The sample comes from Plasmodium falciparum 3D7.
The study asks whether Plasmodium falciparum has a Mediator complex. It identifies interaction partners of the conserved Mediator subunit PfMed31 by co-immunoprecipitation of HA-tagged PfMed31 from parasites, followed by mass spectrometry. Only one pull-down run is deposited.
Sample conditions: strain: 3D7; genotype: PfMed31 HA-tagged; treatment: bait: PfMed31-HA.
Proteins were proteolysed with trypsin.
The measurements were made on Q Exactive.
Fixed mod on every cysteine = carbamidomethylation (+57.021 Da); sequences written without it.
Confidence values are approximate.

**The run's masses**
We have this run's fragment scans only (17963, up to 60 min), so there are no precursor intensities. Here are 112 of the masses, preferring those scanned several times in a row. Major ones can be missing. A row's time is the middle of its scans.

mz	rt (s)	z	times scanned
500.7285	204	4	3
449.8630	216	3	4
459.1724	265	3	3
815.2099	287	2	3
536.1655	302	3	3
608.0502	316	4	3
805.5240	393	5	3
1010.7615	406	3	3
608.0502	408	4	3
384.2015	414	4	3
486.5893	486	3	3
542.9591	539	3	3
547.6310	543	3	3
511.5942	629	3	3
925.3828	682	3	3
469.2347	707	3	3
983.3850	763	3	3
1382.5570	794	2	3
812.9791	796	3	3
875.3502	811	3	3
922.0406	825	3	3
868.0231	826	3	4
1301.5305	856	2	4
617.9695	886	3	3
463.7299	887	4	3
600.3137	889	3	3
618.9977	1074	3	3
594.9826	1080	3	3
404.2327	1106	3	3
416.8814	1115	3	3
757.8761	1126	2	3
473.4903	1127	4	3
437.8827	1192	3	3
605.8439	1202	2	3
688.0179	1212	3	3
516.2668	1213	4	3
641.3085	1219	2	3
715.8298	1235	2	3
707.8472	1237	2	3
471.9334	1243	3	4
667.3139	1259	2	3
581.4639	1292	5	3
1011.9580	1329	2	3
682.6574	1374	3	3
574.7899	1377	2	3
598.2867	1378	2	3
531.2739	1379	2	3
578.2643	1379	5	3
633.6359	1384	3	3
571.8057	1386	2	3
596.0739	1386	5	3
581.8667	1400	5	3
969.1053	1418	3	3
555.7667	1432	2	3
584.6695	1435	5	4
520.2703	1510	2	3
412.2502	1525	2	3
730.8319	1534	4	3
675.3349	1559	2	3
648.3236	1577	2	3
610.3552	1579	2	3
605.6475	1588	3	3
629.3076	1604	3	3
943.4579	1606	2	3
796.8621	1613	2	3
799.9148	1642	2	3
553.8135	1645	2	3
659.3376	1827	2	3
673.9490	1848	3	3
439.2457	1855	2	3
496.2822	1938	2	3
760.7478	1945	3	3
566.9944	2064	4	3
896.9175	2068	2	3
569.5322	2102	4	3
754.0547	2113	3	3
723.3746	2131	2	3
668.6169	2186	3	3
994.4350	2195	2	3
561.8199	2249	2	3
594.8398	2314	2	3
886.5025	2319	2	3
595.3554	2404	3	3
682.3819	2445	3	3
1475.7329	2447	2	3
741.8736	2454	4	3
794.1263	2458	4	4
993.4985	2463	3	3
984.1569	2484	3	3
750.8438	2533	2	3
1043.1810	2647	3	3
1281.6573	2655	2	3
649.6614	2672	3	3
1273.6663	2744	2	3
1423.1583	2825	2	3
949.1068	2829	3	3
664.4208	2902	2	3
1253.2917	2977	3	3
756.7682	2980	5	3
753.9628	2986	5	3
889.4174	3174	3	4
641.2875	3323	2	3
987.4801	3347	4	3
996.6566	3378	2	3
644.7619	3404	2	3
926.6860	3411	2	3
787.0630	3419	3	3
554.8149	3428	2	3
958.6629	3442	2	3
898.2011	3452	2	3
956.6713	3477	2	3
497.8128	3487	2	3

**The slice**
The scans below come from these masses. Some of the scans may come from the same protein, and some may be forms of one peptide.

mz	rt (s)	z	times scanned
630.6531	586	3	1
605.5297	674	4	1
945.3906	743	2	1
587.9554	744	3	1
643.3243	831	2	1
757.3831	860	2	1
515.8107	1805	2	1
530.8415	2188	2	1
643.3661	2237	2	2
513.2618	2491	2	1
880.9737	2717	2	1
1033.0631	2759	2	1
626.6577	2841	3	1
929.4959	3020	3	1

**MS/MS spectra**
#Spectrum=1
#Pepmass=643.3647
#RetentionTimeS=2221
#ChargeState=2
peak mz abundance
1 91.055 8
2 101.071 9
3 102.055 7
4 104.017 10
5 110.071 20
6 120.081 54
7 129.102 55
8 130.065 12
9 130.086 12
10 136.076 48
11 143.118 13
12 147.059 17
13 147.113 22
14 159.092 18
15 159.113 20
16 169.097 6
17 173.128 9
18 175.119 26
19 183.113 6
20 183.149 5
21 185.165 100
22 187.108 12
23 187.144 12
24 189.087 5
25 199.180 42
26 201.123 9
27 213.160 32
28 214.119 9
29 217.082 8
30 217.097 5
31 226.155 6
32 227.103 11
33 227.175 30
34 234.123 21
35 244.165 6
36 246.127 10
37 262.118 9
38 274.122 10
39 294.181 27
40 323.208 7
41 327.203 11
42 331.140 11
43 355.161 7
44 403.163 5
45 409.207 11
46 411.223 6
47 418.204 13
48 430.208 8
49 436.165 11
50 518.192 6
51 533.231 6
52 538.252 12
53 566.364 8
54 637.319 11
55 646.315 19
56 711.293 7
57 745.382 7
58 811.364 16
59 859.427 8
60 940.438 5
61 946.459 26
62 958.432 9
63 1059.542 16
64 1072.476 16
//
Matches:
#1 LLLSNVLDNER: 90%
Source protein: Thioredoxin-like protein, putative (PF3D7_1419200, Q8ILQ8)
Peaks accounted for: 102.055 = imm E, 175.119 = y(1), 199.180 = a(2), 227.175 = b(2), 418.204 = y(3), 533.231 = y(4), 646.315 = y(5), 745.382 = y(6), 859.427 = y(7), 946.459 = y(8), 1059.542 = y(9)

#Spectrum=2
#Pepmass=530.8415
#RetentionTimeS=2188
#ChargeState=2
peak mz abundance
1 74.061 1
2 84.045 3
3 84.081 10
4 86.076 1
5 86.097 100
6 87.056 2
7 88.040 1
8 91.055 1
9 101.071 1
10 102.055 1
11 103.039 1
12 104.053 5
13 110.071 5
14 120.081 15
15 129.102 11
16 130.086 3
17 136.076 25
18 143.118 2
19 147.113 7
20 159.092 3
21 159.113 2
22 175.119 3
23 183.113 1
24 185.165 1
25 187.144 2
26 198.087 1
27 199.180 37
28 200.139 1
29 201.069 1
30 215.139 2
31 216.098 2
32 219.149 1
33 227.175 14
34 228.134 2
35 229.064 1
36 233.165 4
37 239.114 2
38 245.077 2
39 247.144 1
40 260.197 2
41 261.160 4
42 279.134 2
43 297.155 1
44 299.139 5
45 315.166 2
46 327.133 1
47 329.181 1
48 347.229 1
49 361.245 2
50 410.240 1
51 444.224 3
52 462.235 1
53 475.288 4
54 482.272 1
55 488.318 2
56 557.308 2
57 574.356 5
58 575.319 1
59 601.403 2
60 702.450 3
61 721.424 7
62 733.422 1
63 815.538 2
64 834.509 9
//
Matches:
#1 IIIFVNTIK: 99%
Source protein: ATP-dependent RNA helicase (PF3D7_1445200, Q8IL21)
Peaks accounted for: 74.061 = imm T, 84.081 = imm K-NH3, 86.097 = imm L/I, 87.056 = imm N, 120.081 = imm F, 129.102 = y(1)-H2O, 130.086 = y(1)-NH3, 147.113 = y(1), 187.144 = int TI-CO, 198.087 = int NT-H2O, 199.180 = a(2), 215.139 = int TI, 216.098 = int NT, 219.149 = int FV-CO, 227.175 = b(2), 233.165 = int IF-CO, 247.144 = int FV, 260.197 = y(2), 261.160 = int IF, 297.155 = int VNT-H2O, 315.166 = int VNT, 329.181 = int NTI, 361.245 = y(3), 462.235 = int FVNT, 475.288 = y(4), 574.356 = y(5), 721.424 = y(6), 834.509 = y(7)

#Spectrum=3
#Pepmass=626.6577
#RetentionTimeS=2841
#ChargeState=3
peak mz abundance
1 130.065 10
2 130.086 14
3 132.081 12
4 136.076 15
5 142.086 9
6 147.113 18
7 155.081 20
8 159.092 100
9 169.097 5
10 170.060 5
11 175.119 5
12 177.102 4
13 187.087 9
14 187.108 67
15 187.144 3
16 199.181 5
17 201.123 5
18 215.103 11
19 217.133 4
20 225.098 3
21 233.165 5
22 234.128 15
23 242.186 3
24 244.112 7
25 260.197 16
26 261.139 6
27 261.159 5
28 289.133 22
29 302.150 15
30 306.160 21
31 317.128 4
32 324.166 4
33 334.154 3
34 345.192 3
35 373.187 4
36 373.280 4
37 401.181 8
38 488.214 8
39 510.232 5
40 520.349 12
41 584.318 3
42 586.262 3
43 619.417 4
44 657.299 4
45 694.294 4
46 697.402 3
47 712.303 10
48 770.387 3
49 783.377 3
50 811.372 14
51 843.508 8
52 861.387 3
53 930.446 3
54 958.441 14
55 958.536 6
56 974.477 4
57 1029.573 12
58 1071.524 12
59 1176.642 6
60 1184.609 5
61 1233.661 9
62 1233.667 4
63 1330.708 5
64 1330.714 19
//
Matches:
#1 DVWFPGFADSHVFLLK: 99%
Source protein: K Homology domain-containing protein (PF3D7_1359600, A0A5K1K8U0)
Peaks accounted for: 130.086 = y(1)-NH3, 147.113 = y(1), 155.081 = int PG, 159.092 = imm W, 187.108 = a(2), 187.144 = y(3)^2, 215.103 = b(2), 225.098 = int SH, 233.165 = int FL-CO, 242.186 = y(2)-H2O, 260.197 = y(2), 261.159 = int FL, 302.150 = int FPG, 306.160 = int WF-CO, 324.166 = int SHV, 334.154 = int WF, 373.187 = a(3), 373.280 = y(3), 401.181 = b(3), 488.214 = int PGFAD, 520.349 = y(4), 619.417 = y(5), 843.508 = y(7), 958.536 = y(8), 1029.573 = y(9), 1176.642 = y(10), 1233.661 = y(11), 1330.714 = y(12)

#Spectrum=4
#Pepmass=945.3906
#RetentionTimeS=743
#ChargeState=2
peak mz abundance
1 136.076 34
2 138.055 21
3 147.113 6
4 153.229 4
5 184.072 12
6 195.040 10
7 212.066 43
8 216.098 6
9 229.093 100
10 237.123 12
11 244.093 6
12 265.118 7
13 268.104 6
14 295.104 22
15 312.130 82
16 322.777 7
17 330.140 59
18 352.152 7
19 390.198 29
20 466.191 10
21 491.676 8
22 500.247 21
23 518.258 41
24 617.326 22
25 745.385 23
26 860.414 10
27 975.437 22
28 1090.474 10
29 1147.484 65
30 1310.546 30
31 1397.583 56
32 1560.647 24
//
Matches:
#1 NNTYSYGDDDQVQNEK: 99%
Source protein: Phospholipid-transporting ATPase, putative (PF3D7_1223400, Q8I5I3)
Peaks accounted for: 136.076 = imm Y, 147.113 = y(1), 212.066 = b(2)-NH3, 216.098 = int NT, 229.093 = b(2), 237.123 = int TY-CO, 244.093 = int DQ, 265.118 = int TY, 312.130 = b(3)-H2O, 330.140 = b(3), 352.152 = int TYS, 390.198 = y(3), 466.191 = int NTYS, 500.247 = y(4)-H2O, 518.258 = y(4), 617.326 = y(5), 745.385 = y(6), 860.414 = y(7), 975.437 = y(8), 1090.474 = y(9), 1147.484 = y(10), 1310.546 = y(11), 1397.583 = y(12), 1560.647 = y(13)

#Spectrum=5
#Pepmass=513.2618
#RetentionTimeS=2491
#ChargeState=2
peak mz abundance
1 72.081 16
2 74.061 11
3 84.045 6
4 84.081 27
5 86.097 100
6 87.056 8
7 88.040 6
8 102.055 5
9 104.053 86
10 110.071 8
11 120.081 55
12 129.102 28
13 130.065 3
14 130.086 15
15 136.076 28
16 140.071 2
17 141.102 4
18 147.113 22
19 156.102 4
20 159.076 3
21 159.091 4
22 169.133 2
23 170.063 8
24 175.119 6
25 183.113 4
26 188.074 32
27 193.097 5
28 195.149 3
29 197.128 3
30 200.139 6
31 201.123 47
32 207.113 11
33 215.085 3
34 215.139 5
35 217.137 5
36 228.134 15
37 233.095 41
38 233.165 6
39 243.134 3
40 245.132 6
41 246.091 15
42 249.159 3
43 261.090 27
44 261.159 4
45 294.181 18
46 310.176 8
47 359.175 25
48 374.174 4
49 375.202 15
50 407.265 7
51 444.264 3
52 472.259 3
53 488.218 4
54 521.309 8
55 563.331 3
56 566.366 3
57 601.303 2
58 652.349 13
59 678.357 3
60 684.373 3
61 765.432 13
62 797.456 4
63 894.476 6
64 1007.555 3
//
Matches:
#1 MEIMNLFK: 99%
Source protein: U3 small nucleolar ribonucleoprotein protein MPP10, putative (PF3D7_1027100, Q8IJD2)
Peaks accounted for: 84.045 = imm E-H2O, 84.081 = imm K-NH3, 86.097 = imm L/I, 87.056 = imm N, 102.055 = imm E, 104.053 = imm M, 120.081 = imm F, 129.102 = y(1)-H2O, 130.086 = y(1)-NH3, 147.113 = y(1), 200.139 = int NL-CO, 215.139 = int EI-CO, 217.137 = int IM-CO, 228.134 = int NL, 233.095 = a(2), 243.134 = int EI, 245.132 = int IM, 246.091 = int MN, 261.090 = b(2), 261.159 = y(4)^2, 294.181 = y(2), 359.175 = int IMN, 374.174 = b(3), 375.202 = int NLF, 407.265 = y(3), 472.259 = int IMNL, 488.218 = int EIMN, 521.309 = y(4), 652.349 = y(5), 765.432 = y(6), 894.476 = y(7)

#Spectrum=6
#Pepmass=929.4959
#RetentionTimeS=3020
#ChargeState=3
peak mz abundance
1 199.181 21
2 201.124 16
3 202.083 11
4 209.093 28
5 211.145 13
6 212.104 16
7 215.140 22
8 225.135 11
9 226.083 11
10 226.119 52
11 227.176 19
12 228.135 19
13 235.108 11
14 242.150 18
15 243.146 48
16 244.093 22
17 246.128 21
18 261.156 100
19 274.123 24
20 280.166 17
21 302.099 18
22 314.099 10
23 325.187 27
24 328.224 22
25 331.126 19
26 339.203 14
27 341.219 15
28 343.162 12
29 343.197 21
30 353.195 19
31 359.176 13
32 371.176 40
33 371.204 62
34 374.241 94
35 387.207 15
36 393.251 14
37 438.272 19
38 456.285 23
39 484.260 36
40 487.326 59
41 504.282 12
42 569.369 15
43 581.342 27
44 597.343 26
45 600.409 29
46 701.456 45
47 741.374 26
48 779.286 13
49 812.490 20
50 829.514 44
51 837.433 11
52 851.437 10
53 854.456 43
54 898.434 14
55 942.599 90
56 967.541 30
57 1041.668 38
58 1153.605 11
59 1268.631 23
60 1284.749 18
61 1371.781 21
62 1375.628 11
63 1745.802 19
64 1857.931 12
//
Matches:
#1 NKQPLCIIADDFSNEVLQTLIINK: 99%
Source protein: 60 kDa chaperonin (PF3D7_1232100, Q8I0V3)
Peaks accounted for: 199.181 = int II-CO, 202.083 = int SN, 211.145 = int PL, 215.140 = int TL, 225.135 = b(2)-H2O, 226.083 = int NE-H2O, 226.119 = b(2)-NH3, 227.176 = int II, 228.135 = int IN, 235.108 = int FS, 242.150 = int LQ, 243.146 = b(2), 244.093 = int NE, 246.128 = int LC-CO, 261.156 = y(2), 274.123 = int LC, 302.099 = int ADD, 325.187 = int LQT-H2O, 328.224 = int TLI, 331.126 = int SNE, 339.203 = int QPL, 341.219 = int VLQ, 343.162 = int NEV, 343.197 = int LQT, 353.195 = b(3)-H2O, 371.176 = int PLC, 371.204 = b(3), 374.241 = y(3), 387.207 = int LCI, 456.285 = int LQTL, 484.260 = int PLCI, 487.326 = y(4), 581.342 = b(5), 597.343 = int PLCII, 600.409 = y(5), 701.456 = y(6), 741.374 = b(6), 812.490 = y(7)-NH3, 829.514 = y(7), 837.433 = b(7)-NH3, 854.456 = b(7), 942.599 = y(8), 967.541 = b(8), 1041.668 = y(9), 1153.605 = b(10), 1268.631 = b(11), 1284.749 = y(11), 1371.781 = y(12)

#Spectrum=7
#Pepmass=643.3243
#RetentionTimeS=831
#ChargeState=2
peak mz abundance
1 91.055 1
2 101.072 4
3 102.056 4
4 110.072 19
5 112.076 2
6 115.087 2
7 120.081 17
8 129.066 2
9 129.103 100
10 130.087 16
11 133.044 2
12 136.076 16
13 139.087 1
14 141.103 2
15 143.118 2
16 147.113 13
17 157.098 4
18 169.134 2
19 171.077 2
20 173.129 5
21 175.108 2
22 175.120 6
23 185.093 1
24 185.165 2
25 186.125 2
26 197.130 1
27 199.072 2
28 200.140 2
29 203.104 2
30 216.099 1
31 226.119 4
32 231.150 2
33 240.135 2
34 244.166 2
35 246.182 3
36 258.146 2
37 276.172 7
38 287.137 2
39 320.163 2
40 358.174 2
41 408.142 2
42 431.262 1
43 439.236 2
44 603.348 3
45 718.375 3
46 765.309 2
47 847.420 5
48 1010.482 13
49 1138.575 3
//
Matches:
#1 FKYEDATNAVK: 99%
Source protein: 60 kDa chaperonin (PF3D7_1232100, Q8I0V3)
Peaks accounted for: 102.056 = imm E, 120.081 = imm F, 129.103 = y(1)-H2O, 130.087 = y(1)-NH3, 136.076 = imm Y, 147.113 = y(1), 246.182 = y(2), 258.146 = y(5)-NH3^2, 276.172 = b(2), 287.137 = int ATN, 358.174 = int ATNA, 408.142 = int YED, 431.262 = y(4), 439.236 = b(3), 603.348 = y(6), 718.375 = y(7), 847.420 = y(8), 1010.482 = y(9), 1138.575 = y(10)

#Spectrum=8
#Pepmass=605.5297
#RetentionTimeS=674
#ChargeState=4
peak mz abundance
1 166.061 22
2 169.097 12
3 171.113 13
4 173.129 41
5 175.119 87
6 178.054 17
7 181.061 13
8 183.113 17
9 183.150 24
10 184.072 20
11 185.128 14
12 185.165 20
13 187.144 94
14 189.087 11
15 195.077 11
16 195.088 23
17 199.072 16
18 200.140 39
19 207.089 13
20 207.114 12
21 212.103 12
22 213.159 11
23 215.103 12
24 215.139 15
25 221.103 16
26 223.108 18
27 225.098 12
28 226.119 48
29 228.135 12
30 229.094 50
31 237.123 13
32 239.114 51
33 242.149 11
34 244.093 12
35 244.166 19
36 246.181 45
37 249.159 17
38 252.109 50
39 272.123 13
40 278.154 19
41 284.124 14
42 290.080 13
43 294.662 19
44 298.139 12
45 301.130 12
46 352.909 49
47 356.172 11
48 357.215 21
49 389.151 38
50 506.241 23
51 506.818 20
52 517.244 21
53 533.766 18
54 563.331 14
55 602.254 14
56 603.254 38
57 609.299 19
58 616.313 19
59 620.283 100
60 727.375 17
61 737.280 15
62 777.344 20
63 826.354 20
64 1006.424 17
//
Matches: unknown

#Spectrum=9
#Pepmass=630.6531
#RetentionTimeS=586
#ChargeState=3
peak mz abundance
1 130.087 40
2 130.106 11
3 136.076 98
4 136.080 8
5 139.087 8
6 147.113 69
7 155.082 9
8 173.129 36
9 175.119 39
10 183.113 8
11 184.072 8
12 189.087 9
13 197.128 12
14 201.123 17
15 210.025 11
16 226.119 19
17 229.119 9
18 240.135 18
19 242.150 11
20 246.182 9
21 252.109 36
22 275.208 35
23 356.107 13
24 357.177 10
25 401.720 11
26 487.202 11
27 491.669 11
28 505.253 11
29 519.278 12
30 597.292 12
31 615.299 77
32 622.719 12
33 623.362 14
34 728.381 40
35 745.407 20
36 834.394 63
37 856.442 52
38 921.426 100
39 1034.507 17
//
Matches:
#1 KIEEDLQISSNNDEKK: 99%
Source protein: 60 kDa chaperonin (PF3D7_1232100, Q8I0V3)
Peaks accounted for: 130.087 = y(1)-NH3, 147.113 = y(1), 173.129 = int IS-CO, 183.113 = int IS-H2O, 201.123 = int IS, 229.119 = int DL, 242.150 = int LQ, 275.208 = y(2), 357.177 = int DLQ, 487.202 = int IEED, 519.278 = y(4), 597.292 = b(5)-H2O, 615.299 = b(5), 728.381 = b(6), 834.394 = y(7), 856.442 = b(7), 921.426 = y(8), 1034.507 = y(9)

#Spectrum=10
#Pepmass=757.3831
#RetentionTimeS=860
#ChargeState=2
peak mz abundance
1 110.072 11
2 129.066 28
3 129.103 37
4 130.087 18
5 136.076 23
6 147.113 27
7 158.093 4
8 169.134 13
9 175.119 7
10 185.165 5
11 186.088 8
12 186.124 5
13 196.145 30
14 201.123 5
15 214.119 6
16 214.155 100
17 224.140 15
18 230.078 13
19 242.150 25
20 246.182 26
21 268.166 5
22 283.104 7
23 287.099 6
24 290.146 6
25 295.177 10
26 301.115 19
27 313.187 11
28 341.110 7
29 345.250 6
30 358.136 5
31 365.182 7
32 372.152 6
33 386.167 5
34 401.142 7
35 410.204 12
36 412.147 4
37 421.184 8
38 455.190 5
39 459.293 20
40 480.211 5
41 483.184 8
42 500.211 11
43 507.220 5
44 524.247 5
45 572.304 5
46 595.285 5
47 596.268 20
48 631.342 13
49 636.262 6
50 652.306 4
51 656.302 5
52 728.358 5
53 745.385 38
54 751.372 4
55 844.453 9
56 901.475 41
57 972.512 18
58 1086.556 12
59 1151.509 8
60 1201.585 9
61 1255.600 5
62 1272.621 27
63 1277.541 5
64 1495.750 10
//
Matches:
#1 QIADNAGVNGDNVVK: 99%
Source protein: 60 kDa chaperonin (PF3D7_1232100, Q8I0V3)
Peaks accounted for: 129.066 = int AG, 129.103 = y(1)-H2O, 130.087 = y(1)-NH3, 147.113 = y(1), 158.093 = int NA-CO, 186.088 = int NA, 186.124 = int VN-CO, 214.119 = int VN, 214.155 = a(2), 224.140 = b(2)-H2O, 230.078 = int DN, 242.150 = b(2), 246.182 = y(2), 287.099 = int NGD, 295.177 = b(3)-H2O, 301.115 = int ADN, 313.187 = b(3), 345.250 = y(3), 358.136 = int DNAG, 372.152 = int ADNA, 386.167 = int VNGD, 401.142 = int NGDN, 410.204 = b(4)-H2O, 459.293 = y(4), 524.247 = b(5)-H2O, 595.285 = b(6)-H2O, 596.268 = b(6)-NH3, 631.342 = y(6), 652.306 = b(7)-H2O, 728.358 = y(7)-NH3, 745.385 = y(7), 751.372 = b(8)-H2O, 844.453 = y(8), 901.475 = y(9), 972.512 = y(10), 1086.556 = y(11), 1151.509 = b(12)-H2O, 1201.585 = y(12), 1255.600 = y(13)-NH3, 1272.621 = y(13)

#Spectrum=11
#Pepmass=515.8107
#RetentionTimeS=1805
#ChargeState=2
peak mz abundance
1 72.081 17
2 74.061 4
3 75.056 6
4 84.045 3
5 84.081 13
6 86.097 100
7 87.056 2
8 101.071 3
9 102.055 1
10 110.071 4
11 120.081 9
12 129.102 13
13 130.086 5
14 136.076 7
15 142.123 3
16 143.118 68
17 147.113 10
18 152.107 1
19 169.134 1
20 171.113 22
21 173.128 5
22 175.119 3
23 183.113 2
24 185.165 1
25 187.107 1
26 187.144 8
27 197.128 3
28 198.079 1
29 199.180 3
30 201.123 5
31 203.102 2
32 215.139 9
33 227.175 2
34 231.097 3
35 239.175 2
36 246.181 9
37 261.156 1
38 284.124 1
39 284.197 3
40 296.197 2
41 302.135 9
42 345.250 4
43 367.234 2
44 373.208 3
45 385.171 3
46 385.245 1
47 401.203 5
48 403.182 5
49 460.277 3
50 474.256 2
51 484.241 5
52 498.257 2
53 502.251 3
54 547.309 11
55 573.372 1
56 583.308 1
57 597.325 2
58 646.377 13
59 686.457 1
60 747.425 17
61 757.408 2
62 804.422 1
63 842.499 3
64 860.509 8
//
Matches:
#1 GILTVSDVVK: 99%
Source protein: 60 kDa chaperonin (PF3D7_1232100, Q8I0V3)
Peaks accounted for: 72.081 = imm V, 74.061 = imm T, 84.081 = imm K-NH3, 86.097 = imm L/I, 129.102 = y(1)-H2O, 130.086 = y(1)-NH3, 143.118 = a(2), 147.113 = y(1), 171.113 = b(2), 173.128 = int TV-CO, 183.113 = int TV-H2O, 187.107 = int VS, 187.144 = int LT-CO, 197.128 = int LT-H2O, 199.180 = int IL-CO, 201.123 = int TV, 215.139 = int LT, 227.175 = int IL, 246.181 = y(2), 284.124 = int VSD-H2O, 284.197 = b(3), 302.135 = int VSD, 345.250 = y(3), 367.234 = b(4)-H2O, 385.245 = b(4), 401.203 = int VSDV, 403.182 = int TVSD, 460.277 = y(4), 547.309 = y(5), 646.377 = y(6), 747.425 = y(7), 842.499 = y(8)-H2O, 860.509 = y(8)

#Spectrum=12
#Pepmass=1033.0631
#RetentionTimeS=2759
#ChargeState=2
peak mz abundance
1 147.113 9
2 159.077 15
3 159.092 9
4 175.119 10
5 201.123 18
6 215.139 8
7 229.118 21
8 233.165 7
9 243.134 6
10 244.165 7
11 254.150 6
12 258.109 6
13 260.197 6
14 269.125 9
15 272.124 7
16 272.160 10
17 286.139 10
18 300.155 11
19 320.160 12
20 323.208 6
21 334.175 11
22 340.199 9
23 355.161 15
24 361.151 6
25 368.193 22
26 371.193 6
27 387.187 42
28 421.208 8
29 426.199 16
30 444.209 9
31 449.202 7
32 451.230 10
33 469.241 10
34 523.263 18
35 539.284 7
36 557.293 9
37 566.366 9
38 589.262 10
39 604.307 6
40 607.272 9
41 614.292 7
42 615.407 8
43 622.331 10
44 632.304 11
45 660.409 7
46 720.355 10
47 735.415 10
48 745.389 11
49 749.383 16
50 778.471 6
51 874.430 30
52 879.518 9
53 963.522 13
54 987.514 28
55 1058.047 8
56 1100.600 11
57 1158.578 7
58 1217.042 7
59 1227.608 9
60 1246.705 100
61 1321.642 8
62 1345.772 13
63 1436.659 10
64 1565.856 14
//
Matches:
#1 SAIDIGYVPGGGVTYLEIIK: 99%
Source protein: 60 kDa chaperonin (PF3D7_1232100, Q8I0V3)
Peaks accounted for: 147.113 = y(1), 159.077 = b(2), 244.165 = a(3), 254.150 = b(3)-H2O, 260.197 = y(2), 269.125 = int PGGG, 272.160 = b(3), 286.139 = int DIG, 300.155 = int AID, 320.160 = int GYV, 334.175 = int IGY, 368.193 = int PGGGV, 387.187 = b(4), 421.208 = int GVTY, 449.202 = int DIGY, 469.241 = int PGGGVT, 539.284 = b(6)-H2O, 557.293 = b(6), 615.407 = y(5), 720.355 = b(7), 778.471 = y(6), 879.518 = y(7), 1246.705 = y(12), 1345.772 = y(13), 1565.856 = y(15)

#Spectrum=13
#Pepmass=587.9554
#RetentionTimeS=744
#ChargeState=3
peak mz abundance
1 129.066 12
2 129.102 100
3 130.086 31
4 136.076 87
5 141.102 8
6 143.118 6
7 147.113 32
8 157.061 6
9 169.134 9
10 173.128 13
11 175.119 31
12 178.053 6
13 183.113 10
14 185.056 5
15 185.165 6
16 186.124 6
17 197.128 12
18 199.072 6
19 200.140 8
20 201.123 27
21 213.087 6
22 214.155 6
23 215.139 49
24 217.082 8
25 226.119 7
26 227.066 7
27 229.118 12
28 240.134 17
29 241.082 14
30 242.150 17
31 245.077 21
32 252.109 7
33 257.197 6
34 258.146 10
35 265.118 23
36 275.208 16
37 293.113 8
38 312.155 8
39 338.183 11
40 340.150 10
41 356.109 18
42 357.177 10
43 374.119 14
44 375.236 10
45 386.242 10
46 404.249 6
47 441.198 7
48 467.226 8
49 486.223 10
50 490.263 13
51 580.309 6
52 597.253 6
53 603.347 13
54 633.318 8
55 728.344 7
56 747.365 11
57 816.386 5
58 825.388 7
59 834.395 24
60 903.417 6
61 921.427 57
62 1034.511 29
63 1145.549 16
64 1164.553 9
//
Against scan 9, this peptide measures about 128.09 Da lighter. The peaks in common include scan 9's y(1), y(2), y(7), y(8) and y(9). Moved by the same mass: scan 9's b(7) to 728.344 (b(6) here).
Matches:
#1 IEEDLQISSNNDEKK: 99%
Source protein: 60 kDa chaperonin (PF3D7_1232100, Q8I0V3)
Peaks accounted for: 129.102 = y(1)-H2O, 130.086 = y(1)-NH3, 147.113 = y(1), 215.139 = a(2), 257.197 = y(2)-H2O, 275.208 = y(2), 356.109 = int EED-H2O, 357.177 = int DLQ, 374.119 = int EED, 386.242 = y(3)-H2O, 404.249 = y(3), 486.223 = int EDLQ, 633.318 = y(5), 728.344 = b(6), 747.365 = y(6), 816.386 = y(7)-H2O, 834.395 = y(7), 903.417 = y(8)-H2O, 921.427 = y(8), 1034.511 = y(9), 1145.549 = y(10)-NH3

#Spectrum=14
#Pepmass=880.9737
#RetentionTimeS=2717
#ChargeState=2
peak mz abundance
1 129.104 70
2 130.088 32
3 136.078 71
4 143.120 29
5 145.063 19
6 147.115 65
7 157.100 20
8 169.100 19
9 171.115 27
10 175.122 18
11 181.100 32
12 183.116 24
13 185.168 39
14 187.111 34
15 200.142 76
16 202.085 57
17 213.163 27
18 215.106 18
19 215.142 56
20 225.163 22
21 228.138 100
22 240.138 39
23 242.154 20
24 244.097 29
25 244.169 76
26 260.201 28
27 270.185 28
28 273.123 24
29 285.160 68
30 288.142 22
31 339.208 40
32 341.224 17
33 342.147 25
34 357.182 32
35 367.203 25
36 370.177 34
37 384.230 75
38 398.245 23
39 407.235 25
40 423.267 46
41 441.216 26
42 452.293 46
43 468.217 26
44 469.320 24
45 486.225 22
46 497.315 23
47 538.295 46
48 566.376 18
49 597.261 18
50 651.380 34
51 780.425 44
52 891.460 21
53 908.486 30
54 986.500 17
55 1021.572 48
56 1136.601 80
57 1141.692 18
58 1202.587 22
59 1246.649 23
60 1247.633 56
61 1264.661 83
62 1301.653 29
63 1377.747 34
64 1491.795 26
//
Matches:
#1 VGINIQDLQELDYLK: 99%
Source protein: ATP-dependent RNA helicase (PF3D7_1445200, Q8IL21)
Peaks accounted for: 129.104 = a(2), 130.088 = y(1)-NH3, 136.078 = imm Y, 143.120 = int GI-CO, 147.115 = y(1), 157.100 = b(2), 171.115 = int GI, 200.142 = int IN-CO, 228.138 = int IN, 242.154 = int IQ, 244.097 = int QD, 260.201 = y(2), 270.185 = b(3), 285.160 = int GIN, 341.224 = int INI, 357.182 = int IQD, 367.203 = b(4)-NH3, 384.230 = b(4), 398.245 = int GINI, 423.267 = y(3), 469.320 = a(5), 486.225 = int DLQE, 497.315 = b(5), 538.295 = y(4), 651.380 = y(5), 780.425 = y(6), 891.460 = y(7)-NH3, 908.486 = y(7), 1021.572 = y(8), 1136.601 = y(9), 1246.649 = y(10)-H2O, 1247.633 = y(10)-NH3, 1264.661 = y(10), 1377.747 = y(11), 1491.795 = y(12)

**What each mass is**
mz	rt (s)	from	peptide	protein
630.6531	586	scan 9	KIEEDLQISSNNDEKK	60 kDa chaperonin (Q8I0V3)
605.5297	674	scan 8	not assigned	-
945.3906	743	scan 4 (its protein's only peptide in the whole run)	NNTYSYGDDDQVQNEK	Phospholipid-transporting ATPase, putative (Q8I5I3) (rests on one peptide)
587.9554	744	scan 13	IEEDLQISSNNDEKK	60 kDa chaperonin (Q8I0V3)
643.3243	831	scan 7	FKYEDATNAVK	60 kDa chaperonin (Q8I0V3)
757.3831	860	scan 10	QIADNAGVNGDNVVK	60 kDa chaperonin (Q8I0V3)
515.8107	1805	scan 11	GILTVSDVVK	60 kDa chaperonin (Q8I0V3)
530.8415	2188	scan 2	IIIFVNTIK	ATP-dependent RNA helicase (Q8IL21)
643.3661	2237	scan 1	LLLSNVLDNER	Thioredoxin-like protein, putative (Q8ILQ8)
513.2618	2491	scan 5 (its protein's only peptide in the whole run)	MEIMNLFK	U3 small nucleolar ribonucleoprotein protein MPP10, putative (Q8IJD2) (rests on one peptide)
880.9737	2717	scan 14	VGINIQDLQELDYLK	ATP-dependent RNA helicase (Q8IL21)
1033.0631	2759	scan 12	SAIDIGYVPGGGVTYLEIIK	60 kDa chaperonin (Q8I0V3)
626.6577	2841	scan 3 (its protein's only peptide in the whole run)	DVWFPGFADSHVFLLK	K Homology domain-containing protein (A0A5K1K8U0) (rests on one peptide)
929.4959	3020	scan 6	NKQPLCIIADDFSNEVLQTLIINK	60 kDa chaperonin (Q8I0V3)

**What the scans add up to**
- Scans 2 and 14: 2 peptides of ATP-dependent RNA helicase (PF3D7_1445200, Q8IL21). These scans cover residues 549-557 and 688-702 of its 796 residues.
- Scans 6, 7, 9, 10, 11, 12 and 13: 7 peptides of 60 kDa chaperonin (PF3D7_1232100, Q8I0V3). These scans cover residues 85-94, 309-332, 470-500, 510-525 and 557-571 of its 718 residues.